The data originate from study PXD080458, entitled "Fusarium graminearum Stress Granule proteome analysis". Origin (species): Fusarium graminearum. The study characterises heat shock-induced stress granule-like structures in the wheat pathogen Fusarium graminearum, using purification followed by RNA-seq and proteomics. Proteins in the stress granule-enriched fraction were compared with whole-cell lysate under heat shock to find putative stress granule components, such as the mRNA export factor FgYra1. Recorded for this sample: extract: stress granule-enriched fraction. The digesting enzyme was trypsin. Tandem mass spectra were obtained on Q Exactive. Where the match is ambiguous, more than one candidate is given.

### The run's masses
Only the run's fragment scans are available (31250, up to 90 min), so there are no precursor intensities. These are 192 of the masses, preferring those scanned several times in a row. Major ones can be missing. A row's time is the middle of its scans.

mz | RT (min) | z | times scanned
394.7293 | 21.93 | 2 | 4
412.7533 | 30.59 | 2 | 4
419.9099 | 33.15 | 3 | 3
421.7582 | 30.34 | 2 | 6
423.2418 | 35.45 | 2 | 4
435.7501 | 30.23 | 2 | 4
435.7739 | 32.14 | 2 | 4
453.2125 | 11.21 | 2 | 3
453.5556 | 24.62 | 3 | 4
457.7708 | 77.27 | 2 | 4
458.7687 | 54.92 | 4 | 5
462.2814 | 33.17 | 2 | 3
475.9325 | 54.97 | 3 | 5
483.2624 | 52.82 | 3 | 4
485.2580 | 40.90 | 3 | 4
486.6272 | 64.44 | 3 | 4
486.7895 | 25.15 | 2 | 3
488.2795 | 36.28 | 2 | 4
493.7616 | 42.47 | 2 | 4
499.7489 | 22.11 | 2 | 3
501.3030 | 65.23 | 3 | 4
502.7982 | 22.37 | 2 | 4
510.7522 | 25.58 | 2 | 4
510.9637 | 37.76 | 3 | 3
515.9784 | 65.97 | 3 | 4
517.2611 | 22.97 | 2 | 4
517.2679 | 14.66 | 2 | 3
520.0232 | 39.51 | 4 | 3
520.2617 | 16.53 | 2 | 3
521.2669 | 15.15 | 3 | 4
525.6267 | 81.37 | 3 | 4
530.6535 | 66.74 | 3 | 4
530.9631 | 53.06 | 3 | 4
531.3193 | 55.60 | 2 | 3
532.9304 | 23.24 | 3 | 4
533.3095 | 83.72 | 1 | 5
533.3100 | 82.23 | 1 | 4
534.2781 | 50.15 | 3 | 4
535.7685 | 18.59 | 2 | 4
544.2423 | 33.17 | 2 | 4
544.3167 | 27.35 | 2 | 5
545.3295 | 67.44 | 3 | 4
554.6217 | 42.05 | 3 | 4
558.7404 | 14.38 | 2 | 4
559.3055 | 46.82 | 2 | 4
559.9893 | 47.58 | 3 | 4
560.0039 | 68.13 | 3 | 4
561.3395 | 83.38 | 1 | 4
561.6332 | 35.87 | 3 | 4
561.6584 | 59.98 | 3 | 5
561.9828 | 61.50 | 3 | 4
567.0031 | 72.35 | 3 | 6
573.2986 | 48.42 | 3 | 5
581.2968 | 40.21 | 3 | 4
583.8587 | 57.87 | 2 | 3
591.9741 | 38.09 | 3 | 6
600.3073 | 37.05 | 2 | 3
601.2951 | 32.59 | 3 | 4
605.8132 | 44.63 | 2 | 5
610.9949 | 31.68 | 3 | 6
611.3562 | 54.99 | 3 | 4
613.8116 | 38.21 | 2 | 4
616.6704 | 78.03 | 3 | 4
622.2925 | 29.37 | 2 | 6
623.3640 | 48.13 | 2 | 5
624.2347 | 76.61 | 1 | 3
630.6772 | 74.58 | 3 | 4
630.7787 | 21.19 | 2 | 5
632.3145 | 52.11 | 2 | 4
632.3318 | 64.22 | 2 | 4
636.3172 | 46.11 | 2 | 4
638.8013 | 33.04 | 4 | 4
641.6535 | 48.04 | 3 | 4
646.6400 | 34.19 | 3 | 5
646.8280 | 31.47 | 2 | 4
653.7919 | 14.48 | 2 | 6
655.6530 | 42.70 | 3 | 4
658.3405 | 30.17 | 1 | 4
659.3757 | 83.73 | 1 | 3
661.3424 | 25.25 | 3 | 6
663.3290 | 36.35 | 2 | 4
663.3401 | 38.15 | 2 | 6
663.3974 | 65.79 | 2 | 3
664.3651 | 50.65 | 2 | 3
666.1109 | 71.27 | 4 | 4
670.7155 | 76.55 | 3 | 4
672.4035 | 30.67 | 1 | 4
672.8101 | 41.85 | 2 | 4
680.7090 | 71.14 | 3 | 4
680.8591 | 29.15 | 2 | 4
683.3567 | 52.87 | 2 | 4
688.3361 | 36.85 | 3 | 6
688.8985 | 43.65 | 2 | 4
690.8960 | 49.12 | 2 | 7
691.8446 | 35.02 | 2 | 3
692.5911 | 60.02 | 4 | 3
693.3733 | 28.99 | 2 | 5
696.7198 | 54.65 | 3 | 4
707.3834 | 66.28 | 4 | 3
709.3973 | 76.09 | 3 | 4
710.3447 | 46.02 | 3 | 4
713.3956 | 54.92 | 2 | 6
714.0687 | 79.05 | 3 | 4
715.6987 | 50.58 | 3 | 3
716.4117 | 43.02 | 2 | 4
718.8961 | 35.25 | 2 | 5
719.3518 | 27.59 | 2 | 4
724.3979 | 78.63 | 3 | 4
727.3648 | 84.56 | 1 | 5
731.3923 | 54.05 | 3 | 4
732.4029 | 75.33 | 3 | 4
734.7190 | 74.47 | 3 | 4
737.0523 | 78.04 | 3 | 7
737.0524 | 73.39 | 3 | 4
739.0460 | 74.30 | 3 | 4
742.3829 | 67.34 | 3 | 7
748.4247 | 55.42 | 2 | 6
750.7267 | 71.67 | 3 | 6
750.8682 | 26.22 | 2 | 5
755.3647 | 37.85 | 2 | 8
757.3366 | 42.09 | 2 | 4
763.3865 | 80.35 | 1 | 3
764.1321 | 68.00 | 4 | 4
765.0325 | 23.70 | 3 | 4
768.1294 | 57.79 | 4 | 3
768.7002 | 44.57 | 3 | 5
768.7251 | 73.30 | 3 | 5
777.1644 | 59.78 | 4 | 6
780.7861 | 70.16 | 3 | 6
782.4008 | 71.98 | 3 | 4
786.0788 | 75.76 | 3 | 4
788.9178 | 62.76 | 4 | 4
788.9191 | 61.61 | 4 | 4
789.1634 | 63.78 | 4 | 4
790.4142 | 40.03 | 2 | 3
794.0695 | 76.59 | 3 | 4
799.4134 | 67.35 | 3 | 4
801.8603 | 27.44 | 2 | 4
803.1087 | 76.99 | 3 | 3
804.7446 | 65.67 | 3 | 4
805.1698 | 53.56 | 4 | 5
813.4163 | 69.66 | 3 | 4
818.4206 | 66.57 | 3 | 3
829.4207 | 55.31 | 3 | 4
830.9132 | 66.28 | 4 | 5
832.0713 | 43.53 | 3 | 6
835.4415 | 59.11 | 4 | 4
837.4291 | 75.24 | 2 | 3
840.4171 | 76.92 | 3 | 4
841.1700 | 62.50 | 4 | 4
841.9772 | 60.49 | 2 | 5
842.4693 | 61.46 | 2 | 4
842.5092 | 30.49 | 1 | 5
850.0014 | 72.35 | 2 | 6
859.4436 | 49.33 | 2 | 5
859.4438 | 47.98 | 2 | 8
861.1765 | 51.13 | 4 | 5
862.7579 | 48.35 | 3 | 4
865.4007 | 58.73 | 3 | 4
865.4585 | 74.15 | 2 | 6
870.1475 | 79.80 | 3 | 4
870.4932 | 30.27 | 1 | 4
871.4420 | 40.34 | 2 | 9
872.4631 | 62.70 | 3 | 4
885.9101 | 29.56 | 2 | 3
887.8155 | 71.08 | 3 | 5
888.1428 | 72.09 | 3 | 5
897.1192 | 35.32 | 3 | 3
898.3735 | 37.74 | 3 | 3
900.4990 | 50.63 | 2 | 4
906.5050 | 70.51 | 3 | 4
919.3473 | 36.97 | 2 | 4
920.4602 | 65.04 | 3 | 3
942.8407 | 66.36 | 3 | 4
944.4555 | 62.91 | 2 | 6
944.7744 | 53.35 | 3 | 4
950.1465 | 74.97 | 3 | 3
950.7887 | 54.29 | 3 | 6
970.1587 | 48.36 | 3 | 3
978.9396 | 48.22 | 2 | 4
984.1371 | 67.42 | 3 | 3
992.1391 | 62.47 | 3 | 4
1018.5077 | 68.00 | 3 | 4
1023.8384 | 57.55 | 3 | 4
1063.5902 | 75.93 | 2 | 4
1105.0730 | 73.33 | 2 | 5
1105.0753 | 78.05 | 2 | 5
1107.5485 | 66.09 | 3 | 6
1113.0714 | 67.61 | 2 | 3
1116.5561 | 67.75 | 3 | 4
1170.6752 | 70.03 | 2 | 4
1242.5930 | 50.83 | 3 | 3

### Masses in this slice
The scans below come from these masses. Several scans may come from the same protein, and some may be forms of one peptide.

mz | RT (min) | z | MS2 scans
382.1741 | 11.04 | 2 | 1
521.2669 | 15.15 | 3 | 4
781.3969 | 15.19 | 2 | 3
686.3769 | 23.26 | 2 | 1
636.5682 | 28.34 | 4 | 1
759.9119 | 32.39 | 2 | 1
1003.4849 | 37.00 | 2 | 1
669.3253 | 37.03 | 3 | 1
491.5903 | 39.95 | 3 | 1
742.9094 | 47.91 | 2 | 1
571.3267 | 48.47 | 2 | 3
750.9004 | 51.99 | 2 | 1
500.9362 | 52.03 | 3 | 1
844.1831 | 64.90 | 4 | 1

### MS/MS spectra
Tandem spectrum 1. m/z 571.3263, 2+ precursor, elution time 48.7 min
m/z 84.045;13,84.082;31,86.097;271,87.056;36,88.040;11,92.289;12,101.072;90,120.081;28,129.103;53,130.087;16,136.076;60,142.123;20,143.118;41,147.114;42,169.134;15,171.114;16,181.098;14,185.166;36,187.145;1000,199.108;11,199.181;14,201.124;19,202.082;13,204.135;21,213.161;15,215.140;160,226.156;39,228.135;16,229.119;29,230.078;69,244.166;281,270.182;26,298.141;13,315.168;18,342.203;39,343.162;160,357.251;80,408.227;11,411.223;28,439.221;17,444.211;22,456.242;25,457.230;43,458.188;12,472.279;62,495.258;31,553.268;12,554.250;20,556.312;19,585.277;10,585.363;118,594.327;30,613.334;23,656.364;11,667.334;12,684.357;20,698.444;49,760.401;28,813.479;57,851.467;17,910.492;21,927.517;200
Candidate peptides:
* TLNDIIDLPK [0.99]
Protein: ATP synthase mitochondrial F1 complex assembly factor 1 (FUG_LOCUS472494, A0A2H3GNX0, Gibberella zeae)
Explained peaks: 84.082 imm K-NH3, 86.097 imm L/I, 87.056 imm N, 88.040 imm D, 129.103 y1-H2O, 130.087 y1-NH3, 147.114 y1, 187.145 a2, 201.124 int. DI-CO, 202.082 int. ND-CO, 215.140 b2, 226.156 y2-H2O, 228.135 int. LN, 229.119 int. DI, 230.078 int. ND, 244.166 y2, 342.203 int. DII, 343.162 int. LND, 357.251 y3, 444.211 b4, 457.230 int. DIID, 472.279 y4, 585.363 y5, 698.444 y6, 813.479 y7, 910.492 y8-NH3, 927.517 y8
Probable second peptide in the scan: LVSEPTYASGLVSGFGK, charge 3, m/z 571.30; its peaks: 204.135 y2, 213.161 b2, 408.227 y4, 495.258 y5, 594.327 y6, 851.467 y9

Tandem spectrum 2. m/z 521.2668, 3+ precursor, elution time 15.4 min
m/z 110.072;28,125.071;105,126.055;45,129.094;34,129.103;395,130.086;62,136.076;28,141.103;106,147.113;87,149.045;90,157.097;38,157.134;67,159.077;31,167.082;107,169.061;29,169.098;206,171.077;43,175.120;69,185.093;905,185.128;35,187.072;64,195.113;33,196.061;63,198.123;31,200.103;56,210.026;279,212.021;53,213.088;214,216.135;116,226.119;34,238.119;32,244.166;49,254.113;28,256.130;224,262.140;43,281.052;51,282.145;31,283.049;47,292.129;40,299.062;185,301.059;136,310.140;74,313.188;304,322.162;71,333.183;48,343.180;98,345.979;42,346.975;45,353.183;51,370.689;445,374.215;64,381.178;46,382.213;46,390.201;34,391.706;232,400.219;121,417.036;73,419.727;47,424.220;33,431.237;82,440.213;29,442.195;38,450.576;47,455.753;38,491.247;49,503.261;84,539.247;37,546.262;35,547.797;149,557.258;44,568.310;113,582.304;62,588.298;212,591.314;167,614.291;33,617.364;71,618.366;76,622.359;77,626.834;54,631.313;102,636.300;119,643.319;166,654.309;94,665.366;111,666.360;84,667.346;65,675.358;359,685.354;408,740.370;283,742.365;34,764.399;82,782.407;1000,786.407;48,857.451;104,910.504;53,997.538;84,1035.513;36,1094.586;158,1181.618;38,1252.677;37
Candidate peptides:
* DPPASPSKPPPTGADK [0.99]
Protein: ATP synthase mitochondrial F1 complex assembly factor 1 (FUG_LOCUS472494, A0A2H3GNX0, Gibberella zeae)
Explained peaks: 129.103 y1-H2O, 130.086 y1-NH3, 141.103 int. PA-CO, 147.113 y1, 159.077 int. AS, 169.098 int. PA, 185.093 a2, 195.113 int. PP, 198.123 int. SK-H2O, 213.088 b2, 216.135 int. SK, 238.119 int. PAS-H2O, 256.130 int. PAS, 262.140 y2, 282.145 a3, 292.129 b3-H2O, 310.140 b3, 313.188 int. PSK, 343.180 y7²⁺, 353.183 a4, 381.178 b4, 390.201 y4, 391.706 y8²⁺, 400.219 int. SPSK, 424.220 int. PPTGA, 440.213 int. PASPS, 442.195 int. PTGAD, 450.576 y14³⁺, 455.753 y9²⁺, 491.247 y5, 539.247 int. PPTGAD, 547.797 y11²⁺, 568.310 int. PASPSK, 582.304 y12-H2O²⁺, 588.298 y6, 591.314 y12²⁺, 626.834 y13²⁺, 666.360 y14-H2O²⁺, 667.346 y7-H2O, 675.358 y14²⁺, 685.354 y7, 764.399 y8-H2O, 782.407 y8, 910.504 y9, 997.538 y10, 1094.586 y11, 1181.618 y12
Probable second peptide in the scan: EGIPPDQQR, charge 2, m/z 520.26; its peaks: 175.120 y1, 187.072 b2, 431.237 y3, 546.262 y4, 643.319 y5, 740.370 y6

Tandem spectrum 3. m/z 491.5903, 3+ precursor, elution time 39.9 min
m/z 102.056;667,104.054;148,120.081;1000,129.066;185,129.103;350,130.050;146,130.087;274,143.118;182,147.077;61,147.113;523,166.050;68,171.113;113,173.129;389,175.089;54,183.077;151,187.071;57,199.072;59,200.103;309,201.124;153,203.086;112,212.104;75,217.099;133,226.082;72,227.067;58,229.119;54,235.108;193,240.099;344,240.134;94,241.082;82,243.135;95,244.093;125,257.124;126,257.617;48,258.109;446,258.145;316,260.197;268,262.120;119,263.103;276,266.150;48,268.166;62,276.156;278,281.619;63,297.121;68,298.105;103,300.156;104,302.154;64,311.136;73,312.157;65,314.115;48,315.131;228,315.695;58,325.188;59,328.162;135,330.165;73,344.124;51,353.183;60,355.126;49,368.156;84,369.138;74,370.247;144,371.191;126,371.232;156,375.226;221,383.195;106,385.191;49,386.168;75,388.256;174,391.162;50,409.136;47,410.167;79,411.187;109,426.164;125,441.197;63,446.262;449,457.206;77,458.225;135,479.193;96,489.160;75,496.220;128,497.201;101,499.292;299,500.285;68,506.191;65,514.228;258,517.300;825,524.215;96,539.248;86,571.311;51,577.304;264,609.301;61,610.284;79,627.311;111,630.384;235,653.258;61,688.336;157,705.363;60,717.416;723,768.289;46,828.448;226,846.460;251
Candidate peptides:
* AQQEGLESIEQLK [0.99]
Protein: ATP synthase mitochondrial F1 complex assembly factor 1 (FUG_LOCUS472494, A0A2H3GNX0, Gibberella zeae)
Explained peaks: 102.056 imm E, 129.103 y1-H2O, 130.087 y1-NH3, 147.113 y1, 183.077 b2-NH3, 200.103 b2, 260.197 y2, 297.121 int. QEG-H2O, 300.156 int. EGL, 311.136 b3-NH3, 312.157 int. LES-H2O, 315.131 int. QEG, 315.695 y5²⁺, 328.162 b3, 330.165 int. LES, 353.183 int. IEQ-H2O, 368.156 int. QQE-H2O, 370.247 y3-H2O, 371.191 int. IEQ, 371.232 y3-NH3, 386.168 int. QQE, 388.256 y3, 457.206 b4, 458.225 int. SIEQ, 496.220 b5-H2O, 497.201 b5-NH3, 499.292 y4-H2O, 514.228 b5, 517.300 y4, 609.301 b6-H2O, 610.284 b6-NH3, 627.311 b6, 630.384 y5, 717.416 y6, 828.448 y7-H2O, 846.460 y7
Probable second peptide in the scan: FDFNEDQMAVEK, charge 3, m/z 491.55; its peaks: 263.103 b2, 276.156 y2, 375.226 y3, 446.262 y4, 524.215 b4, 577.304 y5, 653.258 b5, 705.363 y6, 768.289 b6

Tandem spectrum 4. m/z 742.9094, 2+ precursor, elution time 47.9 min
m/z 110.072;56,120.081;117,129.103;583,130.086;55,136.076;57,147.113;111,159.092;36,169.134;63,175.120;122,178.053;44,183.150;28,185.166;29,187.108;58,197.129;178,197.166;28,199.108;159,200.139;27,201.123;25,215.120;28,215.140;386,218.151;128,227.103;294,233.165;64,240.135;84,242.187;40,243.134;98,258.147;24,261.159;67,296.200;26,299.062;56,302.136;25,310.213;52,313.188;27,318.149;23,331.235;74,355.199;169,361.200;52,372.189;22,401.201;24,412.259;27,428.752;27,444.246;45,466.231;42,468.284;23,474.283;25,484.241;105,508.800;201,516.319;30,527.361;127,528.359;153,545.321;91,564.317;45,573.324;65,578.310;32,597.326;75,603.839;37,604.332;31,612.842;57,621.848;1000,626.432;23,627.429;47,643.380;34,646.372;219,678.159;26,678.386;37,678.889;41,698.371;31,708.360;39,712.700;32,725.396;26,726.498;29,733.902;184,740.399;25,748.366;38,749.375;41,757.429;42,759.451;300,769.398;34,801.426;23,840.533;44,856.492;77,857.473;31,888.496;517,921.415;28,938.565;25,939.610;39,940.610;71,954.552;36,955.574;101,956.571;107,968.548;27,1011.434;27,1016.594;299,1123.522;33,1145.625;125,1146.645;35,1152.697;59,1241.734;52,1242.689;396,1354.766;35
Candidate peptides:
* ELPEKELTAIWR [0.99]
Protein: ATP synthase mitochondrial F1 complex assembly factor 1 (FUG_LOCUS472494, A0A2H3GNX0, Gibberella zeae)
Explained peaks: 159.092 imm W, 175.120 y1, 199.108 int. PE-CO, 215.140 a2, 227.103 int. PE, 240.135 int. EK-H2O, 243.134 b2, 258.147 int. EK, 355.199 int. PEK, 361.200 y2, 468.284 int. LPEK, 474.283 y3, 484.241 int. PEKE, 508.800 y8²⁺, 545.321 y4, 564.317 y9-H2O²⁺, 573.324 y9²⁺, 597.326 b5, 612.842 y10-H2O²⁺, 621.848 y10²⁺, 646.372 y5, 678.386 y11²⁺, 678.889 y11²⁺ iso1, 698.371 int. PEKELT, 708.360 b6-H2O, 733.902 p-H2O²⁺, 759.451 y6, 888.496 y7, 1016.594 y8, 1145.625 y9, 1242.689 y10

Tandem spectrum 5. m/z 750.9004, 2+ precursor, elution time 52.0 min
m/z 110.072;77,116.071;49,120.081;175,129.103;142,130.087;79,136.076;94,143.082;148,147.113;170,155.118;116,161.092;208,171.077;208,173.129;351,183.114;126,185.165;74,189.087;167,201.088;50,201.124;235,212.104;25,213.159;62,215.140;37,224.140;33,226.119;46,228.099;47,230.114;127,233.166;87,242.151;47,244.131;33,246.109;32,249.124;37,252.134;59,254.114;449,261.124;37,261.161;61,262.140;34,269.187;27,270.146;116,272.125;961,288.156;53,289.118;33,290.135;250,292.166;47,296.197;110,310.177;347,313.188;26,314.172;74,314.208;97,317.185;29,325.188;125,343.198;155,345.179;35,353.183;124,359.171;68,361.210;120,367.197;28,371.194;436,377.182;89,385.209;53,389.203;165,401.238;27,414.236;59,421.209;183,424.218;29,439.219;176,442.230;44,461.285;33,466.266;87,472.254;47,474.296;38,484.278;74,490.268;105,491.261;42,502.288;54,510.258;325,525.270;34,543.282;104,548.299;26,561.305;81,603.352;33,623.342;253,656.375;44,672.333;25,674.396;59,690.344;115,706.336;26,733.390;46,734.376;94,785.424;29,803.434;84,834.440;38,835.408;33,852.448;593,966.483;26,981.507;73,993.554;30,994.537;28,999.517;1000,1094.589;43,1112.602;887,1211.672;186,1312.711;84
Candidate peptides:
* TSTVLFTQLAEYK [0.99]
Protein: ATP synthase mitochondrial F1 complex assembly factor 1 (FUG_LOCUS472494, A0A2H3GNX0, Gibberella zeae)
Explained peaks: 120.081 imm F, 129.103 y1-H2O, 130.087 y1-NH3, 136.076 imm Y, 147.113 y1, 161.092 a2, 171.077 b2-H2O, 173.129 int. TV-CO, 183.114 int. TV-H2O, 185.165 int. VL-CO, 189.087 b2, 201.088 int. AE, 201.124 int. TV, 212.104 int. TQ-H2O, 213.159 int. VL, 230.114 int. TQ, 233.166 int. LF-CO, 242.151 int. QL, 249.124 int. FT, 261.161 int. LF, 262.140 a3, 270.146 int. STV-H2O, 272.125 b3-H2O, 288.156 int. STV, 290.135 b3, 292.166 y2-H2O, 296.197 int. TVL-H2O, 310.177 y2, 313.188 int. QLA, 314.172 int. LAE, 314.208 int. TVL, 325.188 int. TQL-H2O, 343.198 int. TQL, 359.171 int. FTQ-H2O, 361.210 a4, 367.197 y6-H2O²⁺, 371.194 b4-H2O, 377.182 int. FTQ, 389.203 b4, 401.238 int. STVL, 414.236 int. TQLA, 421.209 y3-H2O, 439.219 y3, 442.230 int. QLAE, 474.296 a5, 484.278 b5-H2O, 490.268 int. LFTQ, 491.261 y8-H2O²⁺, 502.288 b5, 510.258 y4, 623.342 y5, 733.390 y6-H2O, 734.376 y6-NH3, 834.440 y7-H2O, 852.448 y7, 981.507 y8-H2O, 999.517 y8, 1094.589 y9-H2O, 1112.602 y9, 1211.672 y10, 1312.711 y11

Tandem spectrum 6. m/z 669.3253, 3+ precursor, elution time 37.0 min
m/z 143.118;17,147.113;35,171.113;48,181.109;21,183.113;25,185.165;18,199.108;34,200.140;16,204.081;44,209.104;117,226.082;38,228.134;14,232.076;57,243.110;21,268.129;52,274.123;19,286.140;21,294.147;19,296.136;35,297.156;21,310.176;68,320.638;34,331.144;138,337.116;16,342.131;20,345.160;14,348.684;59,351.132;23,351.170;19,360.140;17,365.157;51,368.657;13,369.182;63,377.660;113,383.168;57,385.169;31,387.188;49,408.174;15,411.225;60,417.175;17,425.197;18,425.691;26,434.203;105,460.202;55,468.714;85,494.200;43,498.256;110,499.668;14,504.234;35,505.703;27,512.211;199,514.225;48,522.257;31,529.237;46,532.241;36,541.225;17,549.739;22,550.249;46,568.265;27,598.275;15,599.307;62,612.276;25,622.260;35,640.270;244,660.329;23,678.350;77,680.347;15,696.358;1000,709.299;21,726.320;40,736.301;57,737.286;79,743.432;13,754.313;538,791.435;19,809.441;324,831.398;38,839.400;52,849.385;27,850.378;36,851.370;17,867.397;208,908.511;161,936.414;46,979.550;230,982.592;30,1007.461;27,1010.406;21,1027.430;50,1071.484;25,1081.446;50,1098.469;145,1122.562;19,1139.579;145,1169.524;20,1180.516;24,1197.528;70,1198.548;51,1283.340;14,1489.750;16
Candidate peptides:
* HASSEQNLC(cam)AVIPTSTYK [0.99]
Protein: ATP synthase mitochondrial F1 complex assembly factor 1 (FUG_LOCUS472494, A0A2H3GNX0, Gibberella zeae)
Explained peaks: 143.118 int. AV-CO, 147.113 y1, 171.113 int. AV, 181.109 a2, 199.108 int. PT, 200.140 int. NL-CO, 204.081 int. C(cam)A-CO, 209.104 b2, 228.134 int. NL, 232.076 int. C(cam)A, 243.110 int. QN, 268.129 int. PTS-H2O, 274.123 int. LC(cam), 286.140 int. PTS, 296.136 b3, 310.176 y2, 320.638 b6²⁺, 331.144 int. C(cam)AV, 345.160 int. LC(cam)A, 348.684 y6²⁺, 365.157 b4-H2O, 368.657 b7-H2O²⁺, 377.660 b7²⁺, 383.168 b4, 387.188 int. PTST, 411.225 y3, 425.197 b8-H2O²⁺, 425.691 b8-NH3²⁺, 434.203 b8²⁺, 494.200 b5-H2O, 498.256 y4, 505.703 b9-NH3²⁺, 512.211 b5, 541.225 b10-NH3²⁺, 549.739 b10²⁺, 550.249 int. PTSTY, 599.307 y5, 612.276 a6, 622.260 b6-H2O, 640.270 b6, 678.350 y6-H2O, 696.358 y6, 726.320 a7, 736.301 b7-H2O, 737.286 b7-NH3, 754.313 b7, 791.435 y7-H2O, 809.441 y7, 839.400 a8, 849.385 b8-H2O, 850.378 b8-NH3, 867.397 b8, 908.511 y8, 979.550 y9, 1010.406 b9-NH3, 1027.430 b9, 1081.446 b10-NH3, 1098.469 b10, 1122.562 y10-NH3, 1139.579 y10, 1180.516 b11-NH3, 1197.528 b11

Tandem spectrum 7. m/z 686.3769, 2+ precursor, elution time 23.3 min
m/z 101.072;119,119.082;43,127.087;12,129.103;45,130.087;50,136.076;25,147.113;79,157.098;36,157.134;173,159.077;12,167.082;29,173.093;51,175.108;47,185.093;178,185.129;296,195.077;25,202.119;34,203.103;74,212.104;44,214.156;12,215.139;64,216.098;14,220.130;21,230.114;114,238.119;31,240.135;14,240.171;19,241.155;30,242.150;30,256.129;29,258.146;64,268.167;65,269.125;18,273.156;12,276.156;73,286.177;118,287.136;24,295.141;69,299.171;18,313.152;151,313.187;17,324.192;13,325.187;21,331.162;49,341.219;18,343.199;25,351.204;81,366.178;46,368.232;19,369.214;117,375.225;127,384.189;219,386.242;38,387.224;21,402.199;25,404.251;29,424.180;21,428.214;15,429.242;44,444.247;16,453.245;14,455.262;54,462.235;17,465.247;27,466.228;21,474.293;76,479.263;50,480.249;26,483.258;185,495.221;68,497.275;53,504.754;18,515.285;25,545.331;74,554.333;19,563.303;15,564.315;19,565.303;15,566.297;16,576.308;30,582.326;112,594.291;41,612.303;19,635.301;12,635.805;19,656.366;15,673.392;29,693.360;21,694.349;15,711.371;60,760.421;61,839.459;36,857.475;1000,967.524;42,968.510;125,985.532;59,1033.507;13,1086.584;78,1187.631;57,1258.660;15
Candidate peptides:
* LATTQPSQAVVEK [0.99]
Protein: ATP synthase mitochondrial F1 complex assembly factor 1 (FUG_LOCUS472494, A0A2H3GNX0, Gibberella zeae)
Explained peaks: 101.072 imm Q, 129.103 y1-H2O, 130.087 y1-NH3, 147.113 y1, 157.098 int. PS-CO, 157.134 a2, 167.082 int. PS-H2O, 173.093 int. AT, 175.108 int. TT-CO, 185.093 int. PS, 185.129 b2, 202.119 int. TQ-CO, 203.103 int. TT, 212.104 int. TQ-H2O, 216.098 int. SQ, 230.114 int. TQ, 258.146 y2-H2O, 268.167 b3-H2O, 269.125 int. SQA-H2O, 276.156 y2, 286.177 b3, 287.136 int. SQA, 295.141 int. QPS-H2O, 299.171 int. QAV, 313.152 int. QPS, 331.162 int. TTQ, 369.214 b4-H2O, 375.225 y3, 384.189 int. PSQA, 387.224 b4, 402.199 int. ATTQ, 428.214 int. TTQP, 429.242 y8²⁺, 474.293 y4, 483.258 int. PSQAV, 497.275 b5-H2O, 515.285 b5, 545.331 y5, 582.326 int. PSQAVV, 656.366 y6-NH3, 673.392 y6, 760.421 y7, 839.459 y8-H2O, 857.475 y8, 967.524 y9-H2O, 968.510 y9-NH3, 985.532 y9, 1086.584 y10, 1187.631 y11, 1258.660 y12

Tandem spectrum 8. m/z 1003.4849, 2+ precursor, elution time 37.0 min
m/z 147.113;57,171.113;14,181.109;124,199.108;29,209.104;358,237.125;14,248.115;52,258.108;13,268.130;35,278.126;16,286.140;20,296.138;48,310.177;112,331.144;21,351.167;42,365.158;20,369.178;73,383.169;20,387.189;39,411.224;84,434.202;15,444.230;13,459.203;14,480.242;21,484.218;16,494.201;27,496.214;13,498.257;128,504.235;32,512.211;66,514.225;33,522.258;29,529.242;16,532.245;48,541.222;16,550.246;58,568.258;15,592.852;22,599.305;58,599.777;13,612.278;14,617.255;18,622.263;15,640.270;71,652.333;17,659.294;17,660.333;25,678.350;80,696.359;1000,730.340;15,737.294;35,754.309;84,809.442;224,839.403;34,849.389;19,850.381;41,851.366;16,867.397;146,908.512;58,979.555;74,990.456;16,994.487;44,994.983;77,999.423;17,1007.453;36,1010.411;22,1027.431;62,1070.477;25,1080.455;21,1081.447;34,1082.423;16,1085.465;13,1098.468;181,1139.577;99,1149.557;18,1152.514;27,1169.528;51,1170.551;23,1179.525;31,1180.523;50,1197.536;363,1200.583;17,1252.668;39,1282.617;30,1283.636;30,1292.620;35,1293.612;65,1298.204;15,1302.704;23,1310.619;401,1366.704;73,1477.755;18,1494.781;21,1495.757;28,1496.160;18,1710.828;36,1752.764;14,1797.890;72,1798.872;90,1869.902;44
Same neutral mass as scan 6, in a different charge state and at about the same time. Shared peaks include that scan's y3, y4, y5, y6, y7, y8, y9 and y10.
Candidate peptides:
* HASSEQNLC(cam)AVIPTSTYK [0.99]
Protein: ATP synthase mitochondrial F1 complex assembly factor 1 (FUG_LOCUS472494, A0A2H3GNX0, Gibberella zeae)
Explained peaks: 147.113 y1, 171.113 int. AV, 181.109 a2, 199.108 int. PT, 209.104 b2, 258.108 int. EQ, 268.130 int. PTS-H2O, 278.126 b3-H2O, 286.140 int. PTS, 296.138 b3, 310.177 y2, 331.144 int. C(cam)AV, 365.158 b4-H2O, 383.169 b4, 387.189 int. PTST, 411.224 y3, 444.230 int. LC(cam)AV, 459.203 int. NLC(cam)A, 480.242 y4-H2O, 484.218 a5, 494.201 b5-H2O, 498.257 y4, 512.211 b5, 541.222 b10-NH3²⁺, 599.305 y5, 612.278 a6, 622.263 b6-H2O, 640.270 b6, 678.350 y6-H2O, 696.359 y6, 737.294 b7-NH3, 754.309 b7, 809.442 y7, 839.403 a8, 849.389 b8-H2O, 867.397 b8, 908.512 y8, 979.555 y9, 994.487 p-H2O²⁺, 994.983 p-NH3²⁺, 1010.411 b9-NH3, 1027.431 b9, 1070.477 a10, 1080.455 b10-H2O, 1081.447 b10-NH3, 1098.468 b10, 1139.577 y10, 1179.525 b11-H2O, 1197.536 b11, 1252.668 y11, 1282.617 a12, 1292.620 b12-H2O, 1310.619 b12, 1366.704 y12, 1477.755 y13-NH3, 1494.781 y13, 1710.828 y15, 1797.890 y16

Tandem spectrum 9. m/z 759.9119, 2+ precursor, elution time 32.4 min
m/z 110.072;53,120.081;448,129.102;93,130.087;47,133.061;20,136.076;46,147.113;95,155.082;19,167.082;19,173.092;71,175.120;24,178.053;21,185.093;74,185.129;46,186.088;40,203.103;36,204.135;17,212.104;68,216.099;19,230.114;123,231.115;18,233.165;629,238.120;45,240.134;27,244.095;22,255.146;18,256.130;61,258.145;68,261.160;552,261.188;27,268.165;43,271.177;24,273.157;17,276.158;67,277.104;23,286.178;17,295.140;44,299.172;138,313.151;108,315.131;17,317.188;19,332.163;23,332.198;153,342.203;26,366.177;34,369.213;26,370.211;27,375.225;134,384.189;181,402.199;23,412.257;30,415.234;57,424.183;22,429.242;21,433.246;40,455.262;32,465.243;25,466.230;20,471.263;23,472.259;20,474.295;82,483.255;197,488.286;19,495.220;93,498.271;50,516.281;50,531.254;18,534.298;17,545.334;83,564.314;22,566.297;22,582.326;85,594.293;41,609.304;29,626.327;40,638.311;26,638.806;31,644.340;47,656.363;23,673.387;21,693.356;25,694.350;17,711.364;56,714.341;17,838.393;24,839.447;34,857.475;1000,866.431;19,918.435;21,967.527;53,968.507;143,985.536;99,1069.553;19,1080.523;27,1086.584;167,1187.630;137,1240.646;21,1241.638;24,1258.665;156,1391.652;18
Relative to scan 7, the neutral mass is about 147.07 Da heavier. Shared peaks include that scan's y5, y6, y8, y8²⁺, y9, y10, y11 and y12. Shifted by that mass: that scan's b2 to 332.198 (b3 here), b3 to 433.246 (b4 here), b4 to 534.298 (b5 here).
Candidate peptides:
* FLATTQPSQAVVEK [0.99]
Protein: ATP synthase mitochondrial F1 complex assembly factor 1 (FUG_LOCUS472494, A0A2H3GNX0, Gibberella zeae)
Explained peaks: 120.081 imm F, 129.102 y1-H2O, 130.087 y1-NH3, 147.113 y1, 155.082 int. AT-H2O, 167.082 int. PS-H2O, 173.092 int. AT, 185.093 int. PS, 185.129 int. LA, 203.103 int. TT, 212.104 int. TQ-H2O, 216.099 int. SQ, 230.114 int. TQ, 233.165 a2, 258.145 y2-H2O, 261.160 b2, 268.165 int. LAT-H2O, 276.158 y2, 286.178 int. LAT, 295.140 int. QPS-H2O, 299.172 int. QAV, 313.151 int. QPS, 332.198 b3, 375.225 y3, 384.189 int. PSQA, 402.199 int. ATTQ, 415.234 b4-H2O, 429.242 y8²⁺, 433.246 b4, 474.295 y4, 483.255 int. PSQAV, 516.281 b5-H2O, 534.298 b5, 545.334 y5, 582.326 int. PSQAVV, 644.340 b6-H2O, 656.363 y6-NH3, 673.387 y6, 857.475 y8, 967.527 y9-H2O, 968.507 y9-NH3, 985.536 y9, 1069.553 y10-NH3, 1086.584 y10, 1187.630 y11, 1241.638 y12-NH3, 1258.665 y12

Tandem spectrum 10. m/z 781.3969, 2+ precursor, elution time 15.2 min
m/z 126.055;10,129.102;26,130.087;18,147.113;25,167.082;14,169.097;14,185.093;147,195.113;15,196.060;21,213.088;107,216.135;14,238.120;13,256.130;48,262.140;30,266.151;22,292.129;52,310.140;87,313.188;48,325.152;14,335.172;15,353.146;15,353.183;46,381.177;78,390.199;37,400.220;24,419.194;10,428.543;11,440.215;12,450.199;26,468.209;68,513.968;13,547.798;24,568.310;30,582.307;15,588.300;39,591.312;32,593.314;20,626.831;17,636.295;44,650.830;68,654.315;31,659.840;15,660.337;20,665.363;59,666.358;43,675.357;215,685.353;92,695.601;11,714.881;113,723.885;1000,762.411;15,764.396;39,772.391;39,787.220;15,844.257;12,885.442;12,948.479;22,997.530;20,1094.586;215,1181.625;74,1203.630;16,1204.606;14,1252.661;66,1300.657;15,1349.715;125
Same neutral mass as scan 2, in a different charge state and at about the same time. The peaks in common include scan 2's y7, y10, y11, y11²⁺, y12, y12²⁺, y13²⁺ and y14²⁺.
Candidate peptides:
* DPPASPSKPPPTGADK [0.99]
Protein: ATP synthase mitochondrial F1 complex assembly factor 1 (FUG_LOCUS472494, A0A2H3GNX0, Gibberella zeae)
Explained peaks: 129.102 y1-H2O, 130.087 y1-NH3, 147.113 y1, 169.097 int. PA, 185.093 a2, 195.113 int. PP, 213.088 b2, 216.135 int. SK, 238.120 int. PAS-H2O, 256.130 int. PAS, 262.140 y2, 266.151 int. PPA, 292.129 b3-H2O, 310.140 b3, 313.188 int. PSK, 353.183 a4, 381.177 b4, 390.199 y4, 400.220 int. SPSK, 440.215 a5, 450.199 b5-H2O, 468.209 b5, 547.798 y11²⁺, 568.310 int. PASPSK, 582.307 y12-H2O²⁺, 588.300 y6, 591.312 y12²⁺, 626.831 y13²⁺, 650.830 b14²⁺, 666.358 y14-H2O²⁺, 675.357 y14²⁺, 685.353 y7, 714.881 y15-H2O²⁺, 723.885 y15²⁺, 764.396 y8-H2O, 772.391 p-H2O²⁺, 997.530 y10, 1094.586 y11, 1181.625 y12, 1252.661 y13, 1300.657 b14, 1349.715 y14

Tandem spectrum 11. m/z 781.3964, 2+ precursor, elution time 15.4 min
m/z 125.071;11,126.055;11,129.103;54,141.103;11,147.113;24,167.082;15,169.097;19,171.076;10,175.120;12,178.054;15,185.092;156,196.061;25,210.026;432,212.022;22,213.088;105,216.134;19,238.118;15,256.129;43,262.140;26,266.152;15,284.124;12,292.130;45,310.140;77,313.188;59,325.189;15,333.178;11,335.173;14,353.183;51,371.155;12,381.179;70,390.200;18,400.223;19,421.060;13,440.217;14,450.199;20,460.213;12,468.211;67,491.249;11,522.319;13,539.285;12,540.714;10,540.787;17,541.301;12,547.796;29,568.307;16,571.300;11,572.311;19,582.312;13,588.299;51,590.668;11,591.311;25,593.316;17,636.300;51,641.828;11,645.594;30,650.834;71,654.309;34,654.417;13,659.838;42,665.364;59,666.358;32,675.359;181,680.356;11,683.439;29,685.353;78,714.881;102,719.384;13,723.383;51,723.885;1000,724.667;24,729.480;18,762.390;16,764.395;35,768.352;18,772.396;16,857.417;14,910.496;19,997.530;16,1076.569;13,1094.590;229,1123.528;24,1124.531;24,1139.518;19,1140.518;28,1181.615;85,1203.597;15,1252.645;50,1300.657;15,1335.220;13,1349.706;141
Same neutral mass as scan 2, in a different charge state and at about the same time. The peaks in common include that scan's y7, y9, y10, y11, y11²⁺, y12, y12²⁺ and y14²⁺.
Candidate peptides:
* DPPASPSKPPPTGADK [0.99]
Protein: ATP synthase mitochondrial F1 complex assembly factor 1 (FUG_LOCUS472494, A0A2H3GNX0, Gibberella zeae)
Explained peaks: 129.103 y1-H2O, 141.103 int. PA-CO, 147.113 y1, 169.097 int. PA, 185.092 a2, 213.088 b2, 216.134 int. SK, 238.118 int. PAS-H2O, 256.129 int. PAS, 262.140 y2, 266.152 int. PPA, 292.130 b3-H2O, 310.140 b3, 313.188 int. PSK, 333.178 y3, 353.183 a4, 381.179 b4, 390.200 y4, 400.223 int. SPSK, 440.217 a5, 450.199 b5-H2O, 468.211 b5, 491.249 y5, 539.285 y11-NH3²⁺, 547.796 y11²⁺, 568.307 int. PASPSK, 582.312 y12-H2O²⁺, 588.299 y6, 591.311 y12²⁺, 641.828 b14-H2O²⁺, 650.834 b14²⁺, 666.358 y14-H2O²⁺, 675.359 y14²⁺, 685.353 y7, 714.881 y15-H2O²⁺, 723.885 y15²⁺, 762.390 b8-H2O, 764.395 y8-H2O, 772.396 p-H2O²⁺, 910.496 y9, 997.530 y10, 1076.569 y11-H2O, 1094.590 y11, 1181.615 y12, 1252.645 y13, 1300.657 b14, 1349.706 y14

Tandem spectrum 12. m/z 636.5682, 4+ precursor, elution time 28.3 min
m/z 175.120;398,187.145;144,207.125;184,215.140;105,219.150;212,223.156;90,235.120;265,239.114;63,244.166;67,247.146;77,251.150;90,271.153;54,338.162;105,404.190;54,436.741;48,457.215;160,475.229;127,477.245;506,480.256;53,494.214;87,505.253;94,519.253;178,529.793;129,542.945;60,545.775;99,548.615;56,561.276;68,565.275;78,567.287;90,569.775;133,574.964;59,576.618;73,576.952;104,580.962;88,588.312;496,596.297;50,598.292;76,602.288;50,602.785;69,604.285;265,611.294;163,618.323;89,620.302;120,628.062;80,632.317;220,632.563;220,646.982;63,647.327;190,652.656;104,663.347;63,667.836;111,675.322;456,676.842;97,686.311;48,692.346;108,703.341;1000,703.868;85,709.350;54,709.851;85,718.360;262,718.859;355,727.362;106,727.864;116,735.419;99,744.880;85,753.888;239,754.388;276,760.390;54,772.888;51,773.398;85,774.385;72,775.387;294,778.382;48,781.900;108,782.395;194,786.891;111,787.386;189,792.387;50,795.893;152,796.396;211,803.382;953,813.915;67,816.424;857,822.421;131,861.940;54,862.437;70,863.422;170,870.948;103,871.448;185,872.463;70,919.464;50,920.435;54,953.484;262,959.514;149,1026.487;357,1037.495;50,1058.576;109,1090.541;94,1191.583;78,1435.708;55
Candidate peptides:
* NRGEFAQPHTTITHHLDLANDR [0.99]
Protein: ATP synthase mitochondrial F1 complex assembly factor 1 (FUG_LOCUS472494, A0A2H3GNX0, Gibberella zeae)
Explained peaks: 175.120 y1, 187.145 int. TI-CO, 207.125 int. PH-CO, 215.140 int. TI, 223.156 int. HL-CO, 235.120 int. PH, 239.114 int. HT, 251.150 int. HL, 271.153 b2, 338.162 b6²⁺, 404.190 y3, 457.215 b4, 475.229 y4, 477.245 y8²⁺, 519.253 b9²⁺, 545.775 y9²⁺, 548.615 y14³⁺, 569.775 b10²⁺, 576.618 b15³⁺, 576.952 b15³⁺ iso1, 580.962 y15³⁺, 588.312 y5, 596.297 y10²⁺, 604.285 b5, 611.294 b11-H2O²⁺, 620.302 b11²⁺, 632.317 p-NH3⁴⁺, 632.563 p-NH3⁴⁺ iso1, 647.327 y17³⁺, 652.656 b17³⁺, 667.836 b12-H2O²⁺, 675.322 b6, 676.842 b12²⁺, 686.311 y6-NH3, 703.341 y6, 718.360 b13-H2O²⁺, 718.859 b13-NH3²⁺, 727.362 b13²⁺, 727.864 b13²⁺ iso1, 744.880 y13-H2O²⁺, 753.888 y13²⁺, 754.388 y13²⁺ iso1, 775.387 a7, 786.891 b14-H2O²⁺, 787.386 b14-NH3²⁺, 795.893 b14²⁺, 796.396 b14²⁺ iso1, 803.382 b7, 816.424 y7, 822.421 y14²⁺, 861.940 y15-H2O²⁺, 862.437 y15-NH3²⁺, 870.948 y15²⁺, 871.448 y15²⁺ iso1, 953.484 y8, 1037.495 b9, 1090.541 y9, 1191.583 y10, 1435.708 b13-H2O

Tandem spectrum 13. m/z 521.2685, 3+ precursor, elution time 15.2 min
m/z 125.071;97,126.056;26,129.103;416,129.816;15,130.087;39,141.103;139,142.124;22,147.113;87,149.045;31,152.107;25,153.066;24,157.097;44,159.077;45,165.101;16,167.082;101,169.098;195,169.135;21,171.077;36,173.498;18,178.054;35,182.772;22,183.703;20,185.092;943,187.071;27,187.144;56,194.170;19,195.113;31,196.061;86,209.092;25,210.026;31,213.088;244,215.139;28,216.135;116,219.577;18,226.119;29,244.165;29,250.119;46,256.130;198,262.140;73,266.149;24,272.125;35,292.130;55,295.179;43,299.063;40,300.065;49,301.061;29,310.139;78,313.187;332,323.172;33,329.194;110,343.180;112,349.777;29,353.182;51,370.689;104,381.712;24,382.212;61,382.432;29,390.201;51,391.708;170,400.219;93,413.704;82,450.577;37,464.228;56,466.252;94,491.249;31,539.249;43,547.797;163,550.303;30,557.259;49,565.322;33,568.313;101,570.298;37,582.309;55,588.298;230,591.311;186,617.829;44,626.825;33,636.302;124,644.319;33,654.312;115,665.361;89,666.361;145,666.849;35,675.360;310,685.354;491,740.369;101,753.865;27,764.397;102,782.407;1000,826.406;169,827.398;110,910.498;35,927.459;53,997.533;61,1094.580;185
Same neutral mass as scan 10, at another charge and at about the same time. Recurring here: that scan's y6, y7, y10, y11, y11²⁺, y12²⁺, y13²⁺ and y14²⁺.
Candidate peptides:
* DPPASPSKPPPTGADK [0.99]
Protein: ATP synthase mitochondrial F1 complex assembly factor 1 (FUG_LOCUS472494, A0A2H3GNX0, Gibberella zeae)
Explained peaks: 129.103 y1-H2O, 130.087 y1-NH3, 141.103 int. PA-CO, 147.113 y1, 159.077 int. AS, 169.098 int. PA, 185.092 a2, 187.071 int. AD, 195.113 int. PP, 213.088 b2, 216.135 int. SK, 256.130 int. PAS, 262.140 y2, 266.149 int. PPA, 272.125 int. SPS, 292.130 b3-H2O, 295.179 int. PSK-H2O, 310.139 b3, 313.187 int. PSK, 343.180 y7²⁺, 353.182 int. PPAS, 390.201 y4, 391.708 y8²⁺, 400.219 int. SPSK, 450.577 y14³⁺, 491.249 y5, 539.249 int. PPTGAD, 547.797 y11²⁺, 568.313 int. PASPSK, 570.298 y6-H2O, 582.309 y12-H2O²⁺, 588.298 y6, 591.311 y12²⁺, 617.829 y13-H2O²⁺, 626.825 y13²⁺, 666.361 y14-H2O²⁺, 666.849 y14-NH3²⁺, 675.360 y14²⁺, 685.354 y7, 764.397 y8-H2O, 782.407 y8, 910.498 y9, 997.533 y10, 1094.580 y11

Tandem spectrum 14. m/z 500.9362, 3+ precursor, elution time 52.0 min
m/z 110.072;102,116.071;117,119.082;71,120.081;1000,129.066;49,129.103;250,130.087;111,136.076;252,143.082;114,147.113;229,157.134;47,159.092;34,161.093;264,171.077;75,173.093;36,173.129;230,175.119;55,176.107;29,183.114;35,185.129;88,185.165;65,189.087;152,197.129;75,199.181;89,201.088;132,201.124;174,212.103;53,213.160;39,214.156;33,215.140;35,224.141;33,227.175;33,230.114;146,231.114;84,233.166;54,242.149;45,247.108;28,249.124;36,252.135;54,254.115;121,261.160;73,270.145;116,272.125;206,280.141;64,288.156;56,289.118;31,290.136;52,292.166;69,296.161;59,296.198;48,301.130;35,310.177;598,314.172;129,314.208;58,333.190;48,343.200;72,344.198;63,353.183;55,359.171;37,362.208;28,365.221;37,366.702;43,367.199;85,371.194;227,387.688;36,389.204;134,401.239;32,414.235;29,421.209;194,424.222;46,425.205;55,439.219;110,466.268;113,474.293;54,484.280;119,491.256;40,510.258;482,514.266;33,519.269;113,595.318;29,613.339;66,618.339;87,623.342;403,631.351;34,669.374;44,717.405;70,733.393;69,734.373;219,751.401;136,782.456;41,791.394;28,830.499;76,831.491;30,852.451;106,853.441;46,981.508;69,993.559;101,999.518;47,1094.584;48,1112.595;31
The same neutral mass as scan 5, at another charge and at about the same time. The peaks in common include scan 5's y1, y2, y3, y4, y5, y7, y8 and y9.
Candidate peptides:
* TSTVLFTQLAEYK [0.99]
Protein: ATP synthase mitochondrial F1 complex assembly factor 1 (FUG_LOCUS472494, A0A2H3GNX0, Gibberella zeae)
Explained peaks: 120.081 imm F, 129.103 y1-H2O, 130.087 y1-NH3, 136.076 imm Y, 147.113 y1, 157.134 int. LA-CO, 161.093 a2, 171.077 b2-H2O, 173.093 int. AE-CO, 173.129 int. TV-CO, 183.114 int. TV-H2O, 185.129 int. LA, 185.165 int. VL-CO, 189.087 b2, 201.088 int. AE, 201.124 int. TV, 212.103 int. TQ-H2O, 213.160 int. VL, 214.156 int. QL-CO, 230.114 int. TQ, 231.114 int. FT-H2O, 233.166 int. LF-CO, 242.149 int. QL, 249.124 int. FT, 261.160 int. LF, 270.145 int. STV-H2O, 272.125 b3-H2O, 288.156 int. STV, 290.136 b3, 292.166 y2-H2O, 296.161 int. LAE-H2O, 296.198 int. TVL-H2O, 310.177 y2, 314.172 int. LAE, 314.208 int. TVL, 343.200 int. TQL, 344.198 int. LFT-H2O, 362.208 int. LFT, 367.199 y6-H2O²⁺, 371.194 b4-H2O, 389.204 b4, 401.239 int. STVL, 414.235 int. TQLA, 421.209 y3-H2O, 439.219 y3, 484.280 b5-H2O, 491.256 y8-H2O²⁺, 510.258 y4, 623.342 y5, 631.351 b6-H2O, 733.393 y6-H2O, 734.373 y6-NH3, 751.401 y6, 852.451 y7, 981.508 y8-H2O, 999.518 y8, 1094.584 y9-H2O, 1112.595 y9

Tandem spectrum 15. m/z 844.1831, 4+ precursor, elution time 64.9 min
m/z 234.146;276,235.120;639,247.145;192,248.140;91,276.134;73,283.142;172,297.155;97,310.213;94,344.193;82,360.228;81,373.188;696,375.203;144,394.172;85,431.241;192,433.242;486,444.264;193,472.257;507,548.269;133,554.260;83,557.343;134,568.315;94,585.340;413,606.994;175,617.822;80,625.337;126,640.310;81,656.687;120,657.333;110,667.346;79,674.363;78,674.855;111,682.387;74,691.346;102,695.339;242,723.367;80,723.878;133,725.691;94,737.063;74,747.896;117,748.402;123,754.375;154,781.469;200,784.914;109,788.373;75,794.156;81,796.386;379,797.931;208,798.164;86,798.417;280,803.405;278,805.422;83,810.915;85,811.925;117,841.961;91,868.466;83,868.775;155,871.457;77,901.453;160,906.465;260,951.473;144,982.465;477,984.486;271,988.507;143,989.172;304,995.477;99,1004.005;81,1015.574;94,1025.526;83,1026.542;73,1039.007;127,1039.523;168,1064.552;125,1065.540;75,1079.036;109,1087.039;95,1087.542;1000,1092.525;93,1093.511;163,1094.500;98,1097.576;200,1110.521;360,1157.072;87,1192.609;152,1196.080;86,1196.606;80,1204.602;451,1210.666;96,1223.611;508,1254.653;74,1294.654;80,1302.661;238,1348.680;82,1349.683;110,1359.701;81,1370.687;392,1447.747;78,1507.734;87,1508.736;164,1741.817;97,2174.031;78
Candidate peptides:
* NAPQFVLPVPHPAQGAEIHFLQWTFDAQSK [0.99]
Protein: ATP synthase mitochondrial F1 complex assembly factor 1 (FUG_LOCUS472494, A0A2H3GNX0, Gibberella zeae)
Explained peaks: 234.146 y2, 235.120 int. PH, 247.145 int. FV, 248.140 int. QF-CO, 276.134 int. QF, 283.142 b3, 297.155 int. APQ, 310.213 int. VLP, 344.193 y3-H2O, 360.228 int. FVL, 373.188 int. PQF, 375.203 int. QFV, 394.172 b4-NH3, 431.241 int. PVPH, 433.242 y4, 472.257 int. PQFV, 548.269 y5, 554.260 int. PAQGAE, 585.340 int. PQFVL, 640.310 b6-NH3, 657.333 b6, 695.339 y6, 754.375 y12²⁺, 796.386 y7, 803.405 y21³⁺, 810.915 y13²⁺, 868.466 b17-H2O²⁺, 868.775 y23³⁺, 906.465 y24³⁺, 982.465 y8, 988.507 y26³⁺, 1039.007 y18²⁺, 1079.036 y19-NH3²⁺, 1087.542 y19²⁺, 1092.525 y9-H2O, 1093.511 y9-NH3, 1110.521 y9, 1196.080 y21-NH3²⁺, 1204.602 y21²⁺, 1223.611 y10, 1302.661 y23²⁺, 1370.687 y11, 1507.734 y12

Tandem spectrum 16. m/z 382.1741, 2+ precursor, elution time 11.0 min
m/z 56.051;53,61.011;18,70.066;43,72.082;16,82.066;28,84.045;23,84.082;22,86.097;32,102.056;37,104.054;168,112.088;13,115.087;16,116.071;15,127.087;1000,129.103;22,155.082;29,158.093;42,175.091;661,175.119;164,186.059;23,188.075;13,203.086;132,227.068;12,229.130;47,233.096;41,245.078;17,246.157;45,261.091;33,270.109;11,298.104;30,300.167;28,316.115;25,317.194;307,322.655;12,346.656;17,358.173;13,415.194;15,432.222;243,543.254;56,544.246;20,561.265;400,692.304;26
Candidate peptides:
* AMEDAAR [0.99]
Protein: ATP synthase mitochondrial F1 complex assembly factor 1 (FUG_LOCUS472494, A0A2H3GNX0, Gibberella zeae)
Explained peaks: 84.045 imm E-H2O, 102.056 imm E, 104.054 imm M, 112.088 imm R-NH3, 158.093 y1-NH3, 175.091 a2, 175.119 y1, 203.086 b2, 227.068 int. ED-H2O, 229.130 y2-NH3, 233.096 int. ME-CO, 245.078 int. ED, 246.157 y2, 261.091 int. ME, 298.104 int. EDA-H2O, 300.167 y3-NH3, 316.115 int. EDA, 317.194 y3, 346.656 y6²⁺, 415.194 y4-NH3, 432.222 y4, 543.254 y5-H2O, 561.265 y5, 692.304 y6

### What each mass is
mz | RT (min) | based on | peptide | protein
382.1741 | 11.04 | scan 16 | AMEDAAR | ATP synthase mitochondrial F1 complex assembly factor 1 (A0A2H3GNX0)
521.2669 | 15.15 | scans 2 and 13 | DPPASPSKPPPTGADK | ATP synthase mitochondrial F1 complex assembly factor 1 (A0A2H3GNX0)
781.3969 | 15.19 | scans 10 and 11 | DPPASPSKPPPTGADK | ATP synthase mitochondrial F1 complex assembly factor 1 (A0A2H3GNX0)
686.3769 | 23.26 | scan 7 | LATTQPSQAVVEK | ATP synthase mitochondrial F1 complex assembly factor 1 (A0A2H3GNX0)
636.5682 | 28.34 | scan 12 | NRGEFAQPHTTITHHLDLANDR | ATP synthase mitochondrial F1 complex assembly factor 1 (A0A2H3GNX0)
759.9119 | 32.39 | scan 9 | FLATTQPSQAVVEK | ATP synthase mitochondrial F1 complex assembly factor 1 (A0A2H3GNX0)
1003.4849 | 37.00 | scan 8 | HASSEQNLC(cam)AVIPTSTYK | ATP synthase mitochondrial F1 complex assembly factor 1 (A0A2H3GNX0)
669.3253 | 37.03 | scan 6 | HASSEQNLC(cam)AVIPTSTYK | ATP synthase mitochondrial F1 complex assembly factor 1 (A0A2H3GNX0)
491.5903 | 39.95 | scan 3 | AQQEGLESIEQLK | ATP synthase mitochondrial F1 complex assembly factor 1 (A0A2H3GNX0)
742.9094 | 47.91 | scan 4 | ELPEKELTAIWR | ATP synthase mitochondrial F1 complex assembly factor 1 (A0A2H3GNX0)
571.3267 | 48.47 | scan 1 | TLNDIIDLPK | ATP synthase mitochondrial F1 complex assembly factor 1 (A0A2H3GNX0)
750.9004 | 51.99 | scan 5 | TSTVLFTQLAEYK | ATP synthase mitochondrial F1 complex assembly factor 1 (A0A2H3GNX0)
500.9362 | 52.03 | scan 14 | TSTVLFTQLAEYK | ATP synthase mitochondrial F1 complex assembly factor 1 (A0A2H3GNX0)
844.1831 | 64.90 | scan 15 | NAPQFVLPVPHPAQGAEIHFLQWTFDAQSK | ATP synthase mitochondrial F1 complex assembly factor 1 (A0A2H3GNX0)

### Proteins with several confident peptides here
- Scans 1, 2, 3, 4, 5, 6, 7, 8, 9, 10, 11, 12, 13, 14, 15 and 16: 11 peptides of ATP synthase mitochondrial F1 complex assembly factor 1 (FUG_LOCUS472494, A0A2H3GNX0, Gibberella zeae). These scans cover residues 36-49, 58-70, 121-136, 141-150, 153-164 and 167-256 of its 335 residues.